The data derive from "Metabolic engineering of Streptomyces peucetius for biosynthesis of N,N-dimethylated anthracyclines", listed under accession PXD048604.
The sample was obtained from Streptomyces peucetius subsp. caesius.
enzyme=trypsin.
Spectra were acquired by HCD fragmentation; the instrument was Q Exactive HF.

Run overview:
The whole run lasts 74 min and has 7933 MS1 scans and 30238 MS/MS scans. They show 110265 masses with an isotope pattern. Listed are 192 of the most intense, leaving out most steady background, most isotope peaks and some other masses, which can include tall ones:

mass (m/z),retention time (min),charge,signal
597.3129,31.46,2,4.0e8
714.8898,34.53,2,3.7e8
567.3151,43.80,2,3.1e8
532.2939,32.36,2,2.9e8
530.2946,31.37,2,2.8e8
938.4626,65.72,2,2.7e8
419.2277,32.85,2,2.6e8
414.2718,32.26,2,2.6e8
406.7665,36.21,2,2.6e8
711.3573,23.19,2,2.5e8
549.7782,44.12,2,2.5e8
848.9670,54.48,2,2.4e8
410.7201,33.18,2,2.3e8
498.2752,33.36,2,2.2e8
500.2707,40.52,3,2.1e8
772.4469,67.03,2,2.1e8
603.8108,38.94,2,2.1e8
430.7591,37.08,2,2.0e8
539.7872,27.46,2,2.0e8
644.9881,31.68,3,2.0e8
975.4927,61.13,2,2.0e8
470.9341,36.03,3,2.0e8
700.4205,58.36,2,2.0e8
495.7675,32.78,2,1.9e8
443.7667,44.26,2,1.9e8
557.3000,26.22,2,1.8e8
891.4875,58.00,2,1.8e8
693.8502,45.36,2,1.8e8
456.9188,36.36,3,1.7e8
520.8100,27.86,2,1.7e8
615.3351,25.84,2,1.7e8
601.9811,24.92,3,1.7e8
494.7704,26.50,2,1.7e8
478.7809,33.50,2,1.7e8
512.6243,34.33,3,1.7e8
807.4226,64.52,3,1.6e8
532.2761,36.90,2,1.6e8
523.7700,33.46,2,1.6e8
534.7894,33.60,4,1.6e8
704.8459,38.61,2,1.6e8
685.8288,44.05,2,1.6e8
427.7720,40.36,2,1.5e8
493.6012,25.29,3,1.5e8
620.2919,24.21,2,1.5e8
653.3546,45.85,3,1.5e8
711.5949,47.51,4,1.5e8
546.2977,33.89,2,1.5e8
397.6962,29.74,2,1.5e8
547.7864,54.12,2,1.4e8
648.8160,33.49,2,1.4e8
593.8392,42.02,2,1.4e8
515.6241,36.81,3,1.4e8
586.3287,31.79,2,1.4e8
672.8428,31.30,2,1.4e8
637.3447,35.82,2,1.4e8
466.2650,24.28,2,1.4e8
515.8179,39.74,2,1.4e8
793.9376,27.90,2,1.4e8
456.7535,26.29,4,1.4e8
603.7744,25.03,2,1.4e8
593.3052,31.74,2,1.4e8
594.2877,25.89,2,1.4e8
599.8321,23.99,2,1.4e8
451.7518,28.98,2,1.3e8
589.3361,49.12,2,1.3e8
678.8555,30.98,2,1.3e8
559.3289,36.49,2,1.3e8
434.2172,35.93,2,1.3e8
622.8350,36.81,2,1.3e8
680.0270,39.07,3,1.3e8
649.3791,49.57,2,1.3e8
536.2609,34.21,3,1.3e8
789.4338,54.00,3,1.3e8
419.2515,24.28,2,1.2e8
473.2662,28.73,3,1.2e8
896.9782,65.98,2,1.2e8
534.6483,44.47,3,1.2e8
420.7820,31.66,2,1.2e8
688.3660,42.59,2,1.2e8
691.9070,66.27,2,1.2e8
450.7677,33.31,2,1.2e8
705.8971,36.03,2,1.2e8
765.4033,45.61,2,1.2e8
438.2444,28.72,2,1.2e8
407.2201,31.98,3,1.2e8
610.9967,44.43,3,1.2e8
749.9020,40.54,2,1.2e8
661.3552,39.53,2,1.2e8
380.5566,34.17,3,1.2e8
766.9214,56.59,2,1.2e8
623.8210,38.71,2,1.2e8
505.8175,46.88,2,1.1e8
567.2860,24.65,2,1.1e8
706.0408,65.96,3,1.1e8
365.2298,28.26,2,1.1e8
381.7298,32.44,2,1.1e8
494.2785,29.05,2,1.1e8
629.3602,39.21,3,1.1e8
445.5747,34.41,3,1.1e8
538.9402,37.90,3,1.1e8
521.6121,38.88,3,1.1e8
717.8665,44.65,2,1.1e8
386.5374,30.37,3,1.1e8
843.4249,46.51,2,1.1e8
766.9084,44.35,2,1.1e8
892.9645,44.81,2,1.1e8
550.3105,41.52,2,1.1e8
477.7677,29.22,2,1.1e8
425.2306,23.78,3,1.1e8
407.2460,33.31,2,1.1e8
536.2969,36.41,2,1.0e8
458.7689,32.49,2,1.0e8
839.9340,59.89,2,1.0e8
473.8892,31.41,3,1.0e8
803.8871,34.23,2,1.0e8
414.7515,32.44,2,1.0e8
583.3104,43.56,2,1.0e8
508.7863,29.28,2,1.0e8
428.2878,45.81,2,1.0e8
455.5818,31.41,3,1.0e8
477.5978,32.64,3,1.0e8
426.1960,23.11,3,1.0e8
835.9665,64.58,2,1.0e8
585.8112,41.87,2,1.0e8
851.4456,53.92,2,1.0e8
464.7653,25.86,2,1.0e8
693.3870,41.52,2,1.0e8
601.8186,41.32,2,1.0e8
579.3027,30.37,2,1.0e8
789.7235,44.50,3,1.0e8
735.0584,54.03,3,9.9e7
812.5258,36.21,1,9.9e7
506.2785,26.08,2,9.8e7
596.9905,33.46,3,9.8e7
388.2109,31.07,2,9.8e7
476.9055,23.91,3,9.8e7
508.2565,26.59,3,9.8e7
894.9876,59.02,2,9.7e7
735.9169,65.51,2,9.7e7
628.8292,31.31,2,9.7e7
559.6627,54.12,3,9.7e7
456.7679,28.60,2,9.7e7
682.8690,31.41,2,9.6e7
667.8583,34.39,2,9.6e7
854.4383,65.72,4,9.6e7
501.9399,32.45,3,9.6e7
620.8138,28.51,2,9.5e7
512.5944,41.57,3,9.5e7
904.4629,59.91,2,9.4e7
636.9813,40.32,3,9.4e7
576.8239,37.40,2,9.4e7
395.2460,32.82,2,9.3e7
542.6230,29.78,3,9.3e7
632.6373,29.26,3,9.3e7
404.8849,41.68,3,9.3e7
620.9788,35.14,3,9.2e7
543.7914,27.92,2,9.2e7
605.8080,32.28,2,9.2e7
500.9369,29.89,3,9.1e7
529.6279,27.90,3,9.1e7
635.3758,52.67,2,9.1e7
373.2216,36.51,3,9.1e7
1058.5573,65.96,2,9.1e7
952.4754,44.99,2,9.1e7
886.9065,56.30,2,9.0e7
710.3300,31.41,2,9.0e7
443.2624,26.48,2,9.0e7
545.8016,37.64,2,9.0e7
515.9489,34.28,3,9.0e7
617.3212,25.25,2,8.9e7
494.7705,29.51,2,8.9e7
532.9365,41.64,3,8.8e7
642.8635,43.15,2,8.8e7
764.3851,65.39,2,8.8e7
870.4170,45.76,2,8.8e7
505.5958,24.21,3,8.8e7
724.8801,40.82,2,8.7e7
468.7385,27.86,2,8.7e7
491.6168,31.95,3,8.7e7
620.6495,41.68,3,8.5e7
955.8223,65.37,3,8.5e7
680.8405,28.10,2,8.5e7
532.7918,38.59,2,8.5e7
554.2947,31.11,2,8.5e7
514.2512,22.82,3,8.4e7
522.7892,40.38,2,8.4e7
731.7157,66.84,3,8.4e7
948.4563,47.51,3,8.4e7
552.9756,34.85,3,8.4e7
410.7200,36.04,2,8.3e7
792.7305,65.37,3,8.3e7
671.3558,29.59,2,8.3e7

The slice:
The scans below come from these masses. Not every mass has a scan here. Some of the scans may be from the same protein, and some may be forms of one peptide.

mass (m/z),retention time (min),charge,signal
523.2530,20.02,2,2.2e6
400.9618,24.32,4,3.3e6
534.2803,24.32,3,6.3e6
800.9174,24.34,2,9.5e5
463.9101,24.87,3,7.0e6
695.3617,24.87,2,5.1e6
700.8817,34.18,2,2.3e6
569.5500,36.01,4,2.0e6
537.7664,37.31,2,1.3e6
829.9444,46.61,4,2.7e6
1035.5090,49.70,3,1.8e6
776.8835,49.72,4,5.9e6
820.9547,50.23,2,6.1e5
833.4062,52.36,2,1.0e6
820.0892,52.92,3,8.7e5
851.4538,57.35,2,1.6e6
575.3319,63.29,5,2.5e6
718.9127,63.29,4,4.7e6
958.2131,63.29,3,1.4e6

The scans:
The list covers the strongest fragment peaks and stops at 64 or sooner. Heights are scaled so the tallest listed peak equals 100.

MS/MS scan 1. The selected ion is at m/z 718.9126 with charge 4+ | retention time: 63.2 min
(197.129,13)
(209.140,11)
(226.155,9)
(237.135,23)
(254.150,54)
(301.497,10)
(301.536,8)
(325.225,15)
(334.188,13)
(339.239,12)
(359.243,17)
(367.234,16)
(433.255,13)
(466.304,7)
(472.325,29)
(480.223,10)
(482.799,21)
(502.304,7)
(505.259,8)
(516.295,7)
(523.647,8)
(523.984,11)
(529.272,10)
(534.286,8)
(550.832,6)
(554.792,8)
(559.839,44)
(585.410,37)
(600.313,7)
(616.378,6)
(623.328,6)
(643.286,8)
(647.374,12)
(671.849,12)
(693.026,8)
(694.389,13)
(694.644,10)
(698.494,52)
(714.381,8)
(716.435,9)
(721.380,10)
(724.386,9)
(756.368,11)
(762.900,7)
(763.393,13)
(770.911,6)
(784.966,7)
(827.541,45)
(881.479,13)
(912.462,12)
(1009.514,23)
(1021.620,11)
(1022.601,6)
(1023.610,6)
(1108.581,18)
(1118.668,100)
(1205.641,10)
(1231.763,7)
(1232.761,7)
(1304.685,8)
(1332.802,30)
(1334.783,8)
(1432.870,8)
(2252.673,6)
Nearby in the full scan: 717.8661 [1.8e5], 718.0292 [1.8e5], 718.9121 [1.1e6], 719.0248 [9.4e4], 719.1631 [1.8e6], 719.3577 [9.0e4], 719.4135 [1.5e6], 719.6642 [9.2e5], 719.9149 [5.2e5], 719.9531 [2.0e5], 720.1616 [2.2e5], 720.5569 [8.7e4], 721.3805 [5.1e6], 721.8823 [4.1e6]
Fragment annotation: 359.243 = y3, 472.325 = y4, 585.410 = y5, 698.494 = y6, 827.541 = y7, 482.799 = y8++, 1021.620 = y9, 1118.668 = y10, 559.839 = y10++, 1231.763 = y11, 616.378 = y11++, 1332.802 = y12, 716.435 = y13++, 784.966 = y14++, 523.647 = y14+++, 197.129 = b2, 254.150 = b3, 466.304 = b5, 1108.581 = b11, 554.792 = b11++, 1205.641 = b12, 1304.685 = b13, 721.380 = b14++, 770.911 = b15++, 502.304 = y9-H2O++, 550.832 = y10-H2O++, 226.155 = a3, 209.140 = int(VH-CO), 237.135 = int(VH), 334.188 = int(PVH), 367.234 = int(PGVL), 433.255 = int(PVHV), 523.984 = y14+++ 13C, 1232.761 = y11 13C
Call: VPGVLYGHGIDPVHVTLPGHELLLALR - 98%

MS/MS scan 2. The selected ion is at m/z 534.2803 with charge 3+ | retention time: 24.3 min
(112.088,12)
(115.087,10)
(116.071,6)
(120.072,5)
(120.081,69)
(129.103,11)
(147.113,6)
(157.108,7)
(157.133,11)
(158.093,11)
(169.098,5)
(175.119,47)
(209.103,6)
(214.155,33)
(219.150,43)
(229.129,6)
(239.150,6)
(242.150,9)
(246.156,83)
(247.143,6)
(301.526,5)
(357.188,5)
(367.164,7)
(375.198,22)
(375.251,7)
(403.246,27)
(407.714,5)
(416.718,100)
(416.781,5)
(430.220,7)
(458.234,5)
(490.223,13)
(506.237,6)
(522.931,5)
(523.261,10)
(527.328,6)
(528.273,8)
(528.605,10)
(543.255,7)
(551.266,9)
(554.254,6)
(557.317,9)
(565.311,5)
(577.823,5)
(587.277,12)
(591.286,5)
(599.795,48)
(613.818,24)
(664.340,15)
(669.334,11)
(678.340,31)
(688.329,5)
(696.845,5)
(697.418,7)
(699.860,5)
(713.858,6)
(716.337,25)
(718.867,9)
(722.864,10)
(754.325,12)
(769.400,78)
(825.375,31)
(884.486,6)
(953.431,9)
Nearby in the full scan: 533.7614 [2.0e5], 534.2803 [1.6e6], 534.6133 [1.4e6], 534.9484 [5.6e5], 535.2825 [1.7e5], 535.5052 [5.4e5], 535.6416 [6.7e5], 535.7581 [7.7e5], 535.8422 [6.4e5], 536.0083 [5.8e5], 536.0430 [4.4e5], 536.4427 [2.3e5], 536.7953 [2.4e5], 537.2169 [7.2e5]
Fragment annotation: 175.119 = y1, 246.156 = y2, 375.198 = y3, 490.223 = y4, 416.718 = y7++, 551.266 = y10++, 599.795 = y11++, 247.143 = b2, 403.246 = b3, 557.317 = b5, 769.400 = b7, 613.818 = b11++, 678.340 = b12++, 713.858 = b13++, 157.108 = y1-H2O, 158.093 = y1-NH3, 357.188 = y3-H2O, 716.337 = y6-NH3, 407.714 = y7-H2O++, 591.286 = y11-NH3++, 718.867 = y13-NH3++, 669.334 = b12-H2O++, 219.150 = a2, 375.251 = a3, 528.273 = p-H2O+++, 528.605 = p-NH3+++, 367.164 = int(PGPD), 458.234 = int(DVSR), 112.088 = imm(R-NH3), 120.081 = imm(F)
Call: FVRPGPDVSRDEAR - 99%

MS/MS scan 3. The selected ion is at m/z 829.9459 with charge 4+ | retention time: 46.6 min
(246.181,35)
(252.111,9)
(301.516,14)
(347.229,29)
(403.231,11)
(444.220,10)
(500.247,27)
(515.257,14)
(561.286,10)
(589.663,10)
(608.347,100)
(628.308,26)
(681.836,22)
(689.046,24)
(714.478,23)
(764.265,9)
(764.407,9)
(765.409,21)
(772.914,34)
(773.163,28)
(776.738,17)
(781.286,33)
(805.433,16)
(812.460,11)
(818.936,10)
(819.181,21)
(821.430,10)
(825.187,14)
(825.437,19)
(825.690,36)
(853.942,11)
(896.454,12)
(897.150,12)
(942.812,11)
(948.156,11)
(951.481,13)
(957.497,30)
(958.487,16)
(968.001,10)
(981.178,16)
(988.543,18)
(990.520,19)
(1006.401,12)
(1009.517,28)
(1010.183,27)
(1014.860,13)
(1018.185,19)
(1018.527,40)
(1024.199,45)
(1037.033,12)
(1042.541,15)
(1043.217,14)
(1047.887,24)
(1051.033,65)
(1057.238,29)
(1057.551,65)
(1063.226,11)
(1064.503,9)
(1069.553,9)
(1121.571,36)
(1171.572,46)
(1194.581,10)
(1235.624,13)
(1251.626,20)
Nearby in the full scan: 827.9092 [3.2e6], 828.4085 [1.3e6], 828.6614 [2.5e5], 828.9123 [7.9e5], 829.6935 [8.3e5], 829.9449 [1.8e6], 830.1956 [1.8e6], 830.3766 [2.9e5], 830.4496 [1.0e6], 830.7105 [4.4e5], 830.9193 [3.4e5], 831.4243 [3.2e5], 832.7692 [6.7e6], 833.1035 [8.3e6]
Fragment annotation: none
Call: no confident match

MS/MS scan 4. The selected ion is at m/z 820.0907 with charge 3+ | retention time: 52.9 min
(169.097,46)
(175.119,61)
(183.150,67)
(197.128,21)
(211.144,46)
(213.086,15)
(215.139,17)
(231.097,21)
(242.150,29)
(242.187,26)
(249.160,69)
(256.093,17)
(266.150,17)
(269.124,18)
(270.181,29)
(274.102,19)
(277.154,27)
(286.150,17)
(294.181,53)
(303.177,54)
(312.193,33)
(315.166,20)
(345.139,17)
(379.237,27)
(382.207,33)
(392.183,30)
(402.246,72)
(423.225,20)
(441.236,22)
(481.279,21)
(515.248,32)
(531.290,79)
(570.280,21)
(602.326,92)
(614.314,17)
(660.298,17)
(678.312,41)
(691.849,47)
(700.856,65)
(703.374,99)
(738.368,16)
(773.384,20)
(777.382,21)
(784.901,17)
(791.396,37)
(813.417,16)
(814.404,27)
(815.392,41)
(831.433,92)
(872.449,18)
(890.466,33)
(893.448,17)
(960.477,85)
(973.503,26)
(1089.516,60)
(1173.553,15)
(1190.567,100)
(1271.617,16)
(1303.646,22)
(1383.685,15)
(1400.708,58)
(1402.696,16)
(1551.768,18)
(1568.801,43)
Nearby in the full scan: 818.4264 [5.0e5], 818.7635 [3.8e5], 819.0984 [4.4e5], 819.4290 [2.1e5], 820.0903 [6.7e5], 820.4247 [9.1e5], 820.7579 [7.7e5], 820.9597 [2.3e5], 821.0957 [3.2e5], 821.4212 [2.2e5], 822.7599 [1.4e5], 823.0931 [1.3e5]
Fragment annotation: 175.119 = y1, 303.177 = y2, 402.246 = y3, 531.290 = y4, 266.150 = y4++, 602.326 = y5, 703.374 = y6, 831.433 = y7, 960.477 = y8, 1089.516 = y9, 1190.567 = y10, 1303.646 = y11, 1400.708 = y12, 700.856 = y12++, 1568.801 = y14, 784.901 = y14++, 277.154 = b2, 392.183 = b3, 678.312 = b7, 791.396 = b8, 890.466 = b9, 286.150 = y2-NH3, 813.417 = y7-H2O, 1383.685 = y12-NH3, 691.849 = y12-H2O++, 1551.768 = y14-NH3, 660.298 = b7-H2O, 773.384 = b8-H2O, 872.449 = b9-H2O, 249.160 = a2, 169.097 = int(PA), 183.150 = int(PL-CO), 197.128 = int(VP), 211.144 = int(PL), 213.086 = int(TE-H2O), 215.139 = int(LT), 231.097 = int(TE), 242.150 = int(AGL), 256.093 = int(DSA-H2O), 270.181 = int(GLV), 274.102 = int(DSA), 294.181 = int(PLT-H2O), 312.193 = int(PLT), 345.139 = int(DSAA), 379.237 = int(PAPL), 441.236 = int(PLTE), 570.280 = int(PLTEE)
Call: YIDSAAGLVPAPLTEEQTAEVQR - 99%
Source protein: D-alanine--D-alanine ligase (ddl, A0ABY6ICB1)

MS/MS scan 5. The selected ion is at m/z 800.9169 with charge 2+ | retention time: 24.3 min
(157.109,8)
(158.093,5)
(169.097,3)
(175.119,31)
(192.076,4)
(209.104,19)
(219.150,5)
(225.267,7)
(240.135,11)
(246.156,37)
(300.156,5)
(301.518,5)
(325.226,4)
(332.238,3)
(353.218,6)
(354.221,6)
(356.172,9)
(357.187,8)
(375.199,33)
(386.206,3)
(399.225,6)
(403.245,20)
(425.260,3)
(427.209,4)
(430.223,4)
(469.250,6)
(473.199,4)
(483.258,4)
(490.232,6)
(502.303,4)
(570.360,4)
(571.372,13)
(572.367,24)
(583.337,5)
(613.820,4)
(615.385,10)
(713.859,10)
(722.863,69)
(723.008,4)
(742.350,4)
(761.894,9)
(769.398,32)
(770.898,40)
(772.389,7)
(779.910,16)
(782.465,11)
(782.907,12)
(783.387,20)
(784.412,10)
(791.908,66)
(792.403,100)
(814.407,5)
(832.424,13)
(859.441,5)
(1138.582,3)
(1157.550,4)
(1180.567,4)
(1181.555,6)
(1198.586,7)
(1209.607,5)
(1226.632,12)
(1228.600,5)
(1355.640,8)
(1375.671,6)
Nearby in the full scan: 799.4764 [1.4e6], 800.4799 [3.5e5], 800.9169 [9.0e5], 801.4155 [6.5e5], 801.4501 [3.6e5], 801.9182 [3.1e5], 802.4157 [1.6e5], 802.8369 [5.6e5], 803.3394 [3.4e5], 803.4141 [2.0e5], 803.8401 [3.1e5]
Same neutral mass as scan 2, in a different charge state and at about the same time. Recurring here: that scan's b3, b7, b11++, b13++, y1, y2, y3 and y4.
Fragment annotation: 175.119 = y1, 246.156 = y2, 375.199 = y3, 490.232 = y4, 832.424 = y7, 1198.586 = y11, 403.245 = b3, 769.398 = b7, 1226.632 = b11, 613.820 = b11++, 713.859 = b13++, 157.109 = y1-H2O, 158.093 = y1-NH3, 357.187 = y3-H2O, 473.199 = y4-NH3, 814.407 = y7-H2O, 1180.567 = y11-H2O, 1181.555 = y11-NH3, 469.250 = b9-H2O++, 1209.607 = b11-NH3, 219.150 = a2, 791.908 = p-H2O++, 792.403 = p-NH3++
Call: FVRPGPDVSRDEAR - 90%

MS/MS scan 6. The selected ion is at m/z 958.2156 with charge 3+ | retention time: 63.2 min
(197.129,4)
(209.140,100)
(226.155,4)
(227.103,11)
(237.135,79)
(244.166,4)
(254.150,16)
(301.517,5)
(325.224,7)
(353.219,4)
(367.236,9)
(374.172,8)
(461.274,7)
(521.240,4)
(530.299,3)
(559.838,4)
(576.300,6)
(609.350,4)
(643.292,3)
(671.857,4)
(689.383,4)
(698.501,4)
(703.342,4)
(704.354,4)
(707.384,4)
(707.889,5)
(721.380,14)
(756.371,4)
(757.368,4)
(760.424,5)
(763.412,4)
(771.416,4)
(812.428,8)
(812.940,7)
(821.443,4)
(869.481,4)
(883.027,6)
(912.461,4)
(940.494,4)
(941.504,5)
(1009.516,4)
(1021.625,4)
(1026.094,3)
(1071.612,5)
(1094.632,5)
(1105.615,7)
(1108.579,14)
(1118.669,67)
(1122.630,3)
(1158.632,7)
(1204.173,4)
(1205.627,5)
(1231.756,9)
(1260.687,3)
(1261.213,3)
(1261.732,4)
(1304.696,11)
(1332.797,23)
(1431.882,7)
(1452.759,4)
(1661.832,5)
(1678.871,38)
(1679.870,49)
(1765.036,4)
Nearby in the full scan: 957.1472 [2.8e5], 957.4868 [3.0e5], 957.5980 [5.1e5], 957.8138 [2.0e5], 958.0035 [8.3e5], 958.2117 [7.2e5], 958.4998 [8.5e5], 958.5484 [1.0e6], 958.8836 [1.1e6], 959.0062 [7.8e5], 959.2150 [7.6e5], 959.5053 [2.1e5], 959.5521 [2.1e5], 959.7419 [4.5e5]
Same neutral mass as scan 1, in a different charge state and at about the same time. Shared peaks include that scan's b13, b14++, y6, y9, y10, y10++, y11 and y12.
Fragment annotation: 698.501 = y6, 1021.625 = y9, 1118.669 = y10, 559.838 = y10++, 1231.756 = y11, 1332.797 = y12, 1431.882 = y13, 1765.036 = y16, 883.027 = y16++, 1122.630 = y21++, 1204.173 = y22++, 1260.687 = y23++, 197.129 = b2, 254.150 = b3, 353.219 = b4, 1108.579 = b11, 1205.627 = b12, 1304.696 = b13, 721.380 = b14++, 821.443 = b16++, 812.428 = b16-H2O++, 226.155 = a3, 325.224 = a4, 367.236 = int(PGVL), 530.299 = int(PGVLY)
Call: VPGVLYGHGIDPVHVTLPGHELLLALR - 99%

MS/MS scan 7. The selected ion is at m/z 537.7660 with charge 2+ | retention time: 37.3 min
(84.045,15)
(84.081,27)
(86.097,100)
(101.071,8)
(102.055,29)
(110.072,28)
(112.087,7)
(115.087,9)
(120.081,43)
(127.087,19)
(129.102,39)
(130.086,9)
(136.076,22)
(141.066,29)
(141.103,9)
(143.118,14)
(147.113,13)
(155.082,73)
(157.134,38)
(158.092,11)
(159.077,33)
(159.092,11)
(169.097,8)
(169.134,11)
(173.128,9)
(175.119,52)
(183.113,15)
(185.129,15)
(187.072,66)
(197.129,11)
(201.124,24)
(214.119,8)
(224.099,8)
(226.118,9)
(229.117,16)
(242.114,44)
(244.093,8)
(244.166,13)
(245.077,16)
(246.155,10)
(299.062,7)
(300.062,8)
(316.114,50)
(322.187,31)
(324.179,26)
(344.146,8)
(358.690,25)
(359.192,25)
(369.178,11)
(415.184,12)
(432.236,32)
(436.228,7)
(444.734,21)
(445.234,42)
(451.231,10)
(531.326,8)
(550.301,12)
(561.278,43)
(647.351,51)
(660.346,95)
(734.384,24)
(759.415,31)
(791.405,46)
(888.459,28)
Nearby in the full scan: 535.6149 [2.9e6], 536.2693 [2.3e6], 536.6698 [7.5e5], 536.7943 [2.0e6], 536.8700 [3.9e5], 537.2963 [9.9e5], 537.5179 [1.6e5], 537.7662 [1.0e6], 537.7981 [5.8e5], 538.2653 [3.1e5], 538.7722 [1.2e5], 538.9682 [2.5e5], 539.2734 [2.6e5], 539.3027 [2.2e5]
Fragment annotation: 175.119 = y1, 246.155 = y2, 432.236 = y3, 561.278 = y4, 660.346 = y5, 759.415 = y6, 888.459 = y7, 444.734 = y7++, 187.072 = b2, 316.114 = b3, 415.184 = b4, 158.092 = y1-NH3, 159.077 = a2, 344.146 = int(DEV), 84.045 = imm(E-H2O), 102.055 = imm(E), 112.087 = imm(R-NH3), 159.092 = imm(W)
Call: ADEVVEWAR - 99%

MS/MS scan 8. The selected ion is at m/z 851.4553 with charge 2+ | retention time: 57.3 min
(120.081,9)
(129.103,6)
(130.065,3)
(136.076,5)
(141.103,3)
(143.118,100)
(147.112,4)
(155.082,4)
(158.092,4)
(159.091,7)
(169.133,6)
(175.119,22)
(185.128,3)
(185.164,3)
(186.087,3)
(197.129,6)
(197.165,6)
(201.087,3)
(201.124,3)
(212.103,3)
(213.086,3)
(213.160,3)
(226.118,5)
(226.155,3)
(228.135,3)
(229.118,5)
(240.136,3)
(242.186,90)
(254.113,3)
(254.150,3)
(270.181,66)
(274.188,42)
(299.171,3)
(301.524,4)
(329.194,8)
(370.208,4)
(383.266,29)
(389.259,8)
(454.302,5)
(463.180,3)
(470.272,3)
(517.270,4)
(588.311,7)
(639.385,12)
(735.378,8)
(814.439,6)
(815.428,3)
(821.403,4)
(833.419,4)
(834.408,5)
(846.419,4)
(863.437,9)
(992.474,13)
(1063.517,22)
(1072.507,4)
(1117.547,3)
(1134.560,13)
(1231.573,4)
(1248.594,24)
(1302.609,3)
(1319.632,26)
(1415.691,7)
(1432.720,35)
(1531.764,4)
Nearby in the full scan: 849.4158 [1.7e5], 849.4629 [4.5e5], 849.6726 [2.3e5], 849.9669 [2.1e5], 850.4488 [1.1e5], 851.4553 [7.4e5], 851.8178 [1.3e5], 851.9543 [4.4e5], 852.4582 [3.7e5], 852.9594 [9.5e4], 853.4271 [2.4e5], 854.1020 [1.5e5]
Fragment annotation: 175.119 = y1, 274.188 = y2, 517.270 = y4, 588.311 = y5, 735.378 = y6, 863.437 = y7, 992.474 = y8, 1063.517 = y9, 1134.560 = y10, 1248.594 = y11, 1319.632 = y12, 1432.720 = y13, 270.181 = b2, 383.266 = b3, 454.302 = b4, 639.385 = b6, 158.092 = y1-NH3, 846.419 = y7-NH3, 1231.573 = y11-NH3, 1302.609 = y12-NH3, 1415.691 = y13-NH3, 143.118 = a1, 242.186 = a2, 185.128 = int(LA), 185.164 = int(VL-CO), 186.087 = int(AN), 201.087 = int(AE), 213.160 = int(VL), 299.171 = int(LAN), 370.208 = int(LANA), 120.081 = imm(F)
Call: [+57.0215]-IVLANAAEQFAQDVR - 70% or something unlisted - 30%

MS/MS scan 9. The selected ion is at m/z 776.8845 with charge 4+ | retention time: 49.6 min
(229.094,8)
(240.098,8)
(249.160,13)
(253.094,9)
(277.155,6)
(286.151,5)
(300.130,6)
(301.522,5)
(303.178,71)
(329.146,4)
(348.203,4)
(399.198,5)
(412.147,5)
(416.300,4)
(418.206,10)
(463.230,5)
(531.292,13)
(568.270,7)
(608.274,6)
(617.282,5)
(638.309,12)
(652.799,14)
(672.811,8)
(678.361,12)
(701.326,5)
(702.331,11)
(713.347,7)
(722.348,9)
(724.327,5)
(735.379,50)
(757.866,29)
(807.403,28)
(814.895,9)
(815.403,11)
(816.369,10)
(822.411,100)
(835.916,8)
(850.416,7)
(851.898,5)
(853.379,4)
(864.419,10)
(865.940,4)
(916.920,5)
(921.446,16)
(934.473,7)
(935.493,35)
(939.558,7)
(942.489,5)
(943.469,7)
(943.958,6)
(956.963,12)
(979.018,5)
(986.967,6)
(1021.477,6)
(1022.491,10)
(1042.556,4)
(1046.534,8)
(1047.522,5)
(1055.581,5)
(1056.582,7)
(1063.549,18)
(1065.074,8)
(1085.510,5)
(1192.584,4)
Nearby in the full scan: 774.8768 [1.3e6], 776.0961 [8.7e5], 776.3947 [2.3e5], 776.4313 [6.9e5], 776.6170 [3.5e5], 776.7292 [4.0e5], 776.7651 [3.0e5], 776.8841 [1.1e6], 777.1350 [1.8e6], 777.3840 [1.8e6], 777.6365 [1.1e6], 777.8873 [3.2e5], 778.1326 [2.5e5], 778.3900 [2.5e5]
Fragment annotation: 303.178 = y2, 418.206 = y3, 531.292 = y4, 678.361 = y5, 735.379 = y6, 822.411 = y7, 935.493 = y8, 1063.549 = y9, 1192.584 = y10, 348.203 = b3, 463.230 = b4, 934.473 = b9, 672.811 = b13++, 722.348 = b14++, 757.866 = b15++, 807.403 = b16++, 835.916 = b17++, 864.419 = b18++, 921.446 = b19++, 956.963 = b20++, 638.309 = b20+++, 1021.477 = b21++, 1085.510 = b22++, 286.151 = y2-NH3, 1046.534 = y9-NH3, 943.958 = y19-H2O++, 713.347 = b14-H2O++, 229.094 = int(GGN), 253.094 = int(HD), 300.130 = int(GGNA), 329.146 = int(AEQ)
Call: LPHDGSIVDEHGSVAVGGNAEQISGFLDQR - 99%

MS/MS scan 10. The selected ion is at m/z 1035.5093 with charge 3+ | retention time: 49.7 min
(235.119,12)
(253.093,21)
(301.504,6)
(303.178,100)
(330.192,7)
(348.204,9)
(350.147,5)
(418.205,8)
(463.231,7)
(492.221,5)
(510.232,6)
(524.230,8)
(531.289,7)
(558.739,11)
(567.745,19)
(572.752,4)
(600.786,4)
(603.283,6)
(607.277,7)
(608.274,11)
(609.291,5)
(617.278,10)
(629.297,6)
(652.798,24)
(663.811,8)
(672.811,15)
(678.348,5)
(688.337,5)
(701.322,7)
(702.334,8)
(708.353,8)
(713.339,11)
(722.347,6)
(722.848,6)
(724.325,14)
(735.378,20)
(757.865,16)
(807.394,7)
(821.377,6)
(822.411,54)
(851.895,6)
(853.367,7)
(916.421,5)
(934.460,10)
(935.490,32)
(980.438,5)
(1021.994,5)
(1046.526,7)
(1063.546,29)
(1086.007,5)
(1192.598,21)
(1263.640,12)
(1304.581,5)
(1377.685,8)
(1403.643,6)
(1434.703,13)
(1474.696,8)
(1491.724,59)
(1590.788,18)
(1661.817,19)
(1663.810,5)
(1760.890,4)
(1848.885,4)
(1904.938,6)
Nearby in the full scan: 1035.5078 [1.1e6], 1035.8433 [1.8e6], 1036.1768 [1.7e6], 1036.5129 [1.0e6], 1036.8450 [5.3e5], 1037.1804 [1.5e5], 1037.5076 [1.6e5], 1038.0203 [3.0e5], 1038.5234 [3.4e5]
Same neutral mass as scan 9, at another charge and at about the same time. Shared peaks include that scan's y3, y4, y5, y6, y7, y8, y9 and y10.
Fragment annotation: 303.178 = y2, 418.205 = y3, 531.289 = y4, 678.348 = y5, 735.378 = y6, 822.411 = y7, 935.490 = y8, 1063.546 = y9, 1192.598 = y10, 1263.640 = y11, 1377.685 = y12, 1434.703 = y13, 1491.724 = y14, 1590.788 = y15, 1661.817 = y16, 1760.890 = y17, 1904.938 = y19, 348.204 = b3, 463.231 = b4, 607.277 = b6, 934.460 = b9, 600.786 = b11++, 629.297 = b12++, 672.811 = b13++, 722.347 = b14++, 757.865 = b15++, 807.394 = b16++, 1046.526 = y9-NH3, 1474.696 = y14-NH3, 330.192 = b3-H2O, 663.811 = b13-H2O++, 713.339 = b14-H2O++, 235.119 = int(PH), 253.093 = int(HD), 350.147 = int(PHD), 722.848 = b14++ 13C
Call: LPHDGSIVDEHGSVAVGGNAEQISGFLDQR - 99%

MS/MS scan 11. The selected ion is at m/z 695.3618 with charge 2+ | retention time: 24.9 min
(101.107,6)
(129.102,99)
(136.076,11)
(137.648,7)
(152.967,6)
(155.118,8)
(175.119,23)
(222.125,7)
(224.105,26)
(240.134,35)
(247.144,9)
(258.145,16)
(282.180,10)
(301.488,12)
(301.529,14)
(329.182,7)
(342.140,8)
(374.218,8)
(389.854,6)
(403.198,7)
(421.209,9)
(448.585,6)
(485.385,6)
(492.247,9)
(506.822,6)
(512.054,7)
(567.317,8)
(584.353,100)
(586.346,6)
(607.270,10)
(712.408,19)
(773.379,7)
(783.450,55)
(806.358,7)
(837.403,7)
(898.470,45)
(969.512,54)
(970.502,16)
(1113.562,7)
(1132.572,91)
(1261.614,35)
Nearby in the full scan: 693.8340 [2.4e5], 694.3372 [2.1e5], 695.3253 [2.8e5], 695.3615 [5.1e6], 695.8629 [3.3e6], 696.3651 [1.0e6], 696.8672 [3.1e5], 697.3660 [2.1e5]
Fragment annotation: 175.119 = y1, 374.218 = y4, 584.353 = y6, 712.408 = y7, 783.450 = y8, 898.470 = y9, 969.512 = y10, 1132.572 = y11, 1261.614 = y12, 258.145 = b2, 421.209 = b3, 492.247 = b4, 607.270 = b5, 806.358 = b7, 567.317 = y6-NH3, 240.134 = b2-H2O, 403.198 = b3-H2O, 101.107 = a1, 282.180 = int(PLA), 136.076 = imm(Y)
Call: KEYADAQPLAGAR - 99%

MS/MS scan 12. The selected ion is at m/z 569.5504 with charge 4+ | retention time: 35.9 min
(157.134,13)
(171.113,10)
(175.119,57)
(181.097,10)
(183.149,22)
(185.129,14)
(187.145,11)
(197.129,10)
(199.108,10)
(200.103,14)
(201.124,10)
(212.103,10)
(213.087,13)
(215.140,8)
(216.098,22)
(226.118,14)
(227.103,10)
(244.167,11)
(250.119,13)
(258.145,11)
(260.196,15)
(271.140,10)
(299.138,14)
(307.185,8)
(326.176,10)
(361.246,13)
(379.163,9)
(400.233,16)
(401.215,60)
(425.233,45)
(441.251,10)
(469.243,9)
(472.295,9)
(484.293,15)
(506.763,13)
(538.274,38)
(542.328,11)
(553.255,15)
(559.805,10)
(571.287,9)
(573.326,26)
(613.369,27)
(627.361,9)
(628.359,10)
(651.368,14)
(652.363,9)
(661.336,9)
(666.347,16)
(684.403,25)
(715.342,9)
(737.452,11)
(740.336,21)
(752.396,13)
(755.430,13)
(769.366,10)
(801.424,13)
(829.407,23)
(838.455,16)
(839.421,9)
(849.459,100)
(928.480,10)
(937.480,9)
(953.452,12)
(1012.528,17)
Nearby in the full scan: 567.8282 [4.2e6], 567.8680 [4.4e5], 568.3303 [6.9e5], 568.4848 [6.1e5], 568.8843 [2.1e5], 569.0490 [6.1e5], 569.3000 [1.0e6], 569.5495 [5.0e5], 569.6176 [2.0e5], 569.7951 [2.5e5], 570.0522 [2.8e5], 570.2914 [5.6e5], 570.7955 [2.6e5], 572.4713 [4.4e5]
Fragment annotation: 175.119 = y1, 401.215 = y3, 538.274 = y4, 651.368 = y5, 326.176 = y5++, 752.396 = y6, 849.459 = y7, 425.233 = y7++, 1012.528 = y8, 506.763 = y8++, 542.328 = b5, 613.369 = b6, 307.185 = b6++, 684.403 = b7, 755.430 = b8, 928.480 = b17-NH3++, 157.134 = int(IA-CO), 171.113 = int(PT-CO), 181.097 = int(PT-H2O), 185.129 = int(IA), 187.145 = int(TI-CO), 197.129 = int(TI-H2O), 199.108 = int(PT), 200.103 = int(AQ), 215.140 = int(TI), 216.098 = int(TN), 227.103 = int(PE), 271.140 = int(AQA), 379.163 = int(TNY)
Call: KTIAQAAAQTNYYPTIHPER at M+2 - 98%

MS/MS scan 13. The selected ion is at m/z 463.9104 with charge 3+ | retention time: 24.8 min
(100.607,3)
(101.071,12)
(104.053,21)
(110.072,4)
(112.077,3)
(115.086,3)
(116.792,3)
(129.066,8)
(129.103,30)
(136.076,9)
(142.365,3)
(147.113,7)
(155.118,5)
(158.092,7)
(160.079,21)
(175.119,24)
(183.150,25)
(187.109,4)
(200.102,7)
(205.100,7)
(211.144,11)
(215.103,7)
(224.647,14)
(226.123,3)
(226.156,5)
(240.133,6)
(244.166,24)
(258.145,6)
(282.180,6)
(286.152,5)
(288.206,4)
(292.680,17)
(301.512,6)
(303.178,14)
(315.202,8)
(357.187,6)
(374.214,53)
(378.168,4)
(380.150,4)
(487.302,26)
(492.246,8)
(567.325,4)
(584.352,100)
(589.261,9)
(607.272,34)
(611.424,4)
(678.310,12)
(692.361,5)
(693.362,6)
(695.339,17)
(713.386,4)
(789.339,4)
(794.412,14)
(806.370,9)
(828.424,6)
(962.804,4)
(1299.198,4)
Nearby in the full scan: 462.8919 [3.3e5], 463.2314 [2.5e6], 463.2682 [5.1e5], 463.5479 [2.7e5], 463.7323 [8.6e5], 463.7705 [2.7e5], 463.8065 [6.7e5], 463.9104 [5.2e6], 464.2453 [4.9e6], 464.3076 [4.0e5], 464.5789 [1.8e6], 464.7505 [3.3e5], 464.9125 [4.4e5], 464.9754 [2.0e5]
Same neutral mass as scan 11, at another charge and at about the same time. Shared peaks include that scan's b2, b4, b5, b7, y1, y4 and y6.
Fragment annotation: 175.119 = y1, 303.178 = y3, 374.214 = y4, 487.302 = y5, 584.352 = y6, 292.680 = y6++, 258.145 = b2, 492.246 = b4, 607.272 = b5, 678.310 = b6, 806.370 = b7, 158.092 = y1-NH3, 286.152 = y3-NH3, 357.187 = y4-NH3, 567.325 = y6-NH3, 240.133 = b2-H2O, 589.261 = b5-H2O, 789.339 = b7-NH3, 129.066 = int(AG), 183.150 = int(PL-CO), 200.102 = int(AQ), 211.144 = int(PL), 282.180 = int(PLA), 101.071 = imm(Q), 136.076 = imm(Y)
Call: KEYADAQPLAGAR - 99%

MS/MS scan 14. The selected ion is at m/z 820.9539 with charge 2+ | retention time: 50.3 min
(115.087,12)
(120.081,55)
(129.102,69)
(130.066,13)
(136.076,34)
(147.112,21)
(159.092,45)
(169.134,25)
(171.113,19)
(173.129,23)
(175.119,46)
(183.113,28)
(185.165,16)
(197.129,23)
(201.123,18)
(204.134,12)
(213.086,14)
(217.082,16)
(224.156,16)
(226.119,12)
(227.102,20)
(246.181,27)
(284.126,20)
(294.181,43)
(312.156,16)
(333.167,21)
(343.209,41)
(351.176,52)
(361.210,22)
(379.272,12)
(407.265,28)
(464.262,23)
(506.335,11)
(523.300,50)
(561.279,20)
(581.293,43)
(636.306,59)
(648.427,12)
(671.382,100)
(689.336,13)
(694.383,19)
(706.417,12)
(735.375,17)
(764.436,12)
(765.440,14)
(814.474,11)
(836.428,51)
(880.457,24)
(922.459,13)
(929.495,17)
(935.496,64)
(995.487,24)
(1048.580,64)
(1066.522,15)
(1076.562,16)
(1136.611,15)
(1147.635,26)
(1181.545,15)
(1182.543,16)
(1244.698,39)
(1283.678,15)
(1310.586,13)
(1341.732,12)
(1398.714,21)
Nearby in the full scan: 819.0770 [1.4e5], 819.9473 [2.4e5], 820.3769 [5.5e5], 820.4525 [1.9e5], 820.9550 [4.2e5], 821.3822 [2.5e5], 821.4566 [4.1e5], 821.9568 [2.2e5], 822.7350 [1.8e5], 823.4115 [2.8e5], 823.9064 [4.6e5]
Fragment annotation: 175.119 = y1, 636.306 = y6, 735.375 = y7, 836.428 = y8, 935.496 = y9, 1048.580 = y10, 1147.635 = y11, 1244.698 = y12, 671.382 = y13++, 171.113 = b2, 706.417 = b7, 284.126 = int(GEP), 294.181 = int(PPV), 407.265 = int(PPVI), 506.335 = int(PPVIV), 136.076 = imm(Y)
Call: LGEPPVIVTVPGSGYR - 99%
Source protein: Response regulator transcription factor (OGH68_27980, A0ABY6IFG8)
Probably co-isolated: LSEEDADWLGYDVK, charge 2, m/z 820.38; its peaks: 147.112 = y1, 201.123 = b2, 246.181 = y2, 361.210 = y3, 581.293 = y5, 694.383 = y6, 880.457 = y7, 995.487 = y8, 1066.522 = y9, 1181.545 = y10, 1310.586 = y11

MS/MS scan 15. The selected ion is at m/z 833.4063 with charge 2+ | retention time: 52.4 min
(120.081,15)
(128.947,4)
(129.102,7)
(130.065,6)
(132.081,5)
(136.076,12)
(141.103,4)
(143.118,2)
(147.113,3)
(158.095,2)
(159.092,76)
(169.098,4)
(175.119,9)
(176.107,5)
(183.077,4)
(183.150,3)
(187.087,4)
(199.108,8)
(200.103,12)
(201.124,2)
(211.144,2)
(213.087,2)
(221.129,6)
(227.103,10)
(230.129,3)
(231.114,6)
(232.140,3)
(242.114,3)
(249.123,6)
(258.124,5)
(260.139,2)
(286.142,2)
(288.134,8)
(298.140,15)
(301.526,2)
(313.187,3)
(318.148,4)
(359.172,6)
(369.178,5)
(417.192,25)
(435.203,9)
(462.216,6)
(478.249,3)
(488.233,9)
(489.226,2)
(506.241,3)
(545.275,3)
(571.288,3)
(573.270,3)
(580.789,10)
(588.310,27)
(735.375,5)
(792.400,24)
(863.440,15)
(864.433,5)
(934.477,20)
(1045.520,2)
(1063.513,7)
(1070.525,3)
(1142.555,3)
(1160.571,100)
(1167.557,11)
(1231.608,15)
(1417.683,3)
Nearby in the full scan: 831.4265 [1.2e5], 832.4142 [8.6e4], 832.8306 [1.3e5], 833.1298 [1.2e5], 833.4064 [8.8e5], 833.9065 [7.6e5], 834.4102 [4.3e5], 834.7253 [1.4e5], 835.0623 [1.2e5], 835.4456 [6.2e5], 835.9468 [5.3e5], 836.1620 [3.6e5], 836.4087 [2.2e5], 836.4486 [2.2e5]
Fragment annotation: 175.119 = y1, 232.140 = y2, 588.310 = y6, 735.375 = y7, 792.400 = y8, 863.440 = y9, 934.477 = y10, 1063.513 = y11, 1160.571 = y12, 580.789 = y12++, 1231.608 = y13, 1417.683 = y14, 249.123 = b2, 435.203 = b3, 506.241 = b4, 158.095 = y1-NH3, 571.288 = y6-NH3, 1142.555 = y12-H2O, 231.114 = b2-H2O, 417.192 = b3-H2O, 488.233 = b4-H2O, 221.129 = a2, 478.249 = a4, 141.103 = int(AP-CO), 169.098 = int(AP), 199.108 = int(PE-CO), 200.103 = int(AAG), 227.103 = int(PE), 230.129 = int(WA-CO), 258.124 = int(WA), 260.139 = int(TW-CO), 288.134 = int(TW), 298.140 = int(APE), 359.172 = int(TWA), 369.178 = int(APEA), 573.270 = int(PEAAGF), 120.081 = imm(F), 159.092 = imm(W)
Call: FTWAPEAAGFPASTGR - 99%

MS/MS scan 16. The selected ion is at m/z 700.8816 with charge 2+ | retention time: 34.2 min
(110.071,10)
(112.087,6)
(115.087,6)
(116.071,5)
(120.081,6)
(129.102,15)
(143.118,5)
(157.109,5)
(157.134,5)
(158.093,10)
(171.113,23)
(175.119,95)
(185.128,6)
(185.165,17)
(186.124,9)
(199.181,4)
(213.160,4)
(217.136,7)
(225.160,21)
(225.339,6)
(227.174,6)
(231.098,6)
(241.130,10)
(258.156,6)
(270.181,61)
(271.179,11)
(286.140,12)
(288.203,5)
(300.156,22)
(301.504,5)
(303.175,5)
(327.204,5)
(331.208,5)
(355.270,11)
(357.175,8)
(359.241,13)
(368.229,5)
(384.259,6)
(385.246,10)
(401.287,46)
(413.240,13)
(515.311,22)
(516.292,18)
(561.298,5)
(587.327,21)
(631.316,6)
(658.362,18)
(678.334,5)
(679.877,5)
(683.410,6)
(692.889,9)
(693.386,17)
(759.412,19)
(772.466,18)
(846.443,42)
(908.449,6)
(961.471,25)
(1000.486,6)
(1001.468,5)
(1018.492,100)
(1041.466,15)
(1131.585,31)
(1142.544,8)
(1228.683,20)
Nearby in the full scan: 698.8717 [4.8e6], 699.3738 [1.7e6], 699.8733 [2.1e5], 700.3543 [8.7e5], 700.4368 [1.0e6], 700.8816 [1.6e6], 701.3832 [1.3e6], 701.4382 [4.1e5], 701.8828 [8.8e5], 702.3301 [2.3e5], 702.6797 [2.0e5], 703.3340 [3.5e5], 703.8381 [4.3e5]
Fragment annotation: 175.119 = y1, 331.208 = y3, 516.292 = y5, 587.327 = y6, 658.362 = y7, 759.412 = y8, 846.443 = y9, 961.471 = y10, 1018.492 = y11, 1131.585 = y12, 171.113 = b2, 270.181 = b3, 157.109 = y1-H2O, 158.093 = y1-NH3, 1000.486 = y11-H2O, 1001.468 = y11-NH3, 143.118 = a2, 185.165 = int(VI-CO), 213.160 = int(VI), 286.140 = int(IGD), 327.204 = int(GVIG), 112.087 = imm(R-NH3)
Call: LGVIGDSTAAGQGVR - 99%

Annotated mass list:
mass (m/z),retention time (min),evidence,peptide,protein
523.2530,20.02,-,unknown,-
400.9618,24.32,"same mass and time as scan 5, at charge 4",FVRPGPDVSRDEAR,-
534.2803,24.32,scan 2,FVRPGPDVSRDEAR,-
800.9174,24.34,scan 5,FVRPGPDVSRDEAR,-
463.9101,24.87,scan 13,KEYADAQPLAGAR,-
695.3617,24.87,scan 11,KEYADAQPLAGAR,-
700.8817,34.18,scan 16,LGVIGDSTAAGQGVR,-
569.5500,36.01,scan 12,KTIAQAAAQTNYYPTIHPER at M+2,-
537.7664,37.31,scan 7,ADEVVEWAR,-
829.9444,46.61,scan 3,unknown,-
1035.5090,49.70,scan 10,LPHDGSIVDEHGSVAVGGNAEQISGFLDQR,-
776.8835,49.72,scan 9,LPHDGSIVDEHGSVAVGGNAEQISGFLDQR,-
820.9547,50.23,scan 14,LGEPPVIVTVPGSGYR,Response regulator transcription factor (A0ABY6IFG8)
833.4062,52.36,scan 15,FTWAPEAAGFPASTGR,-
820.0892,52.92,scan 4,YIDSAAGLVPAPLTEEQTAEVQR,ddl
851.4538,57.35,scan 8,[+57.0215]-IVLANAAEQFAQDVR (uncertain),-
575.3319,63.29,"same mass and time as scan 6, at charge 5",VPGVLYGHGIDPVHVTLPGHELLLALR,-
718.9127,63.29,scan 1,VPGVLYGHGIDPVHVTLPGHELLLALR,-
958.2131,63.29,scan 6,VPGVLYGHGIDPVHVTLPGHELLLALR,-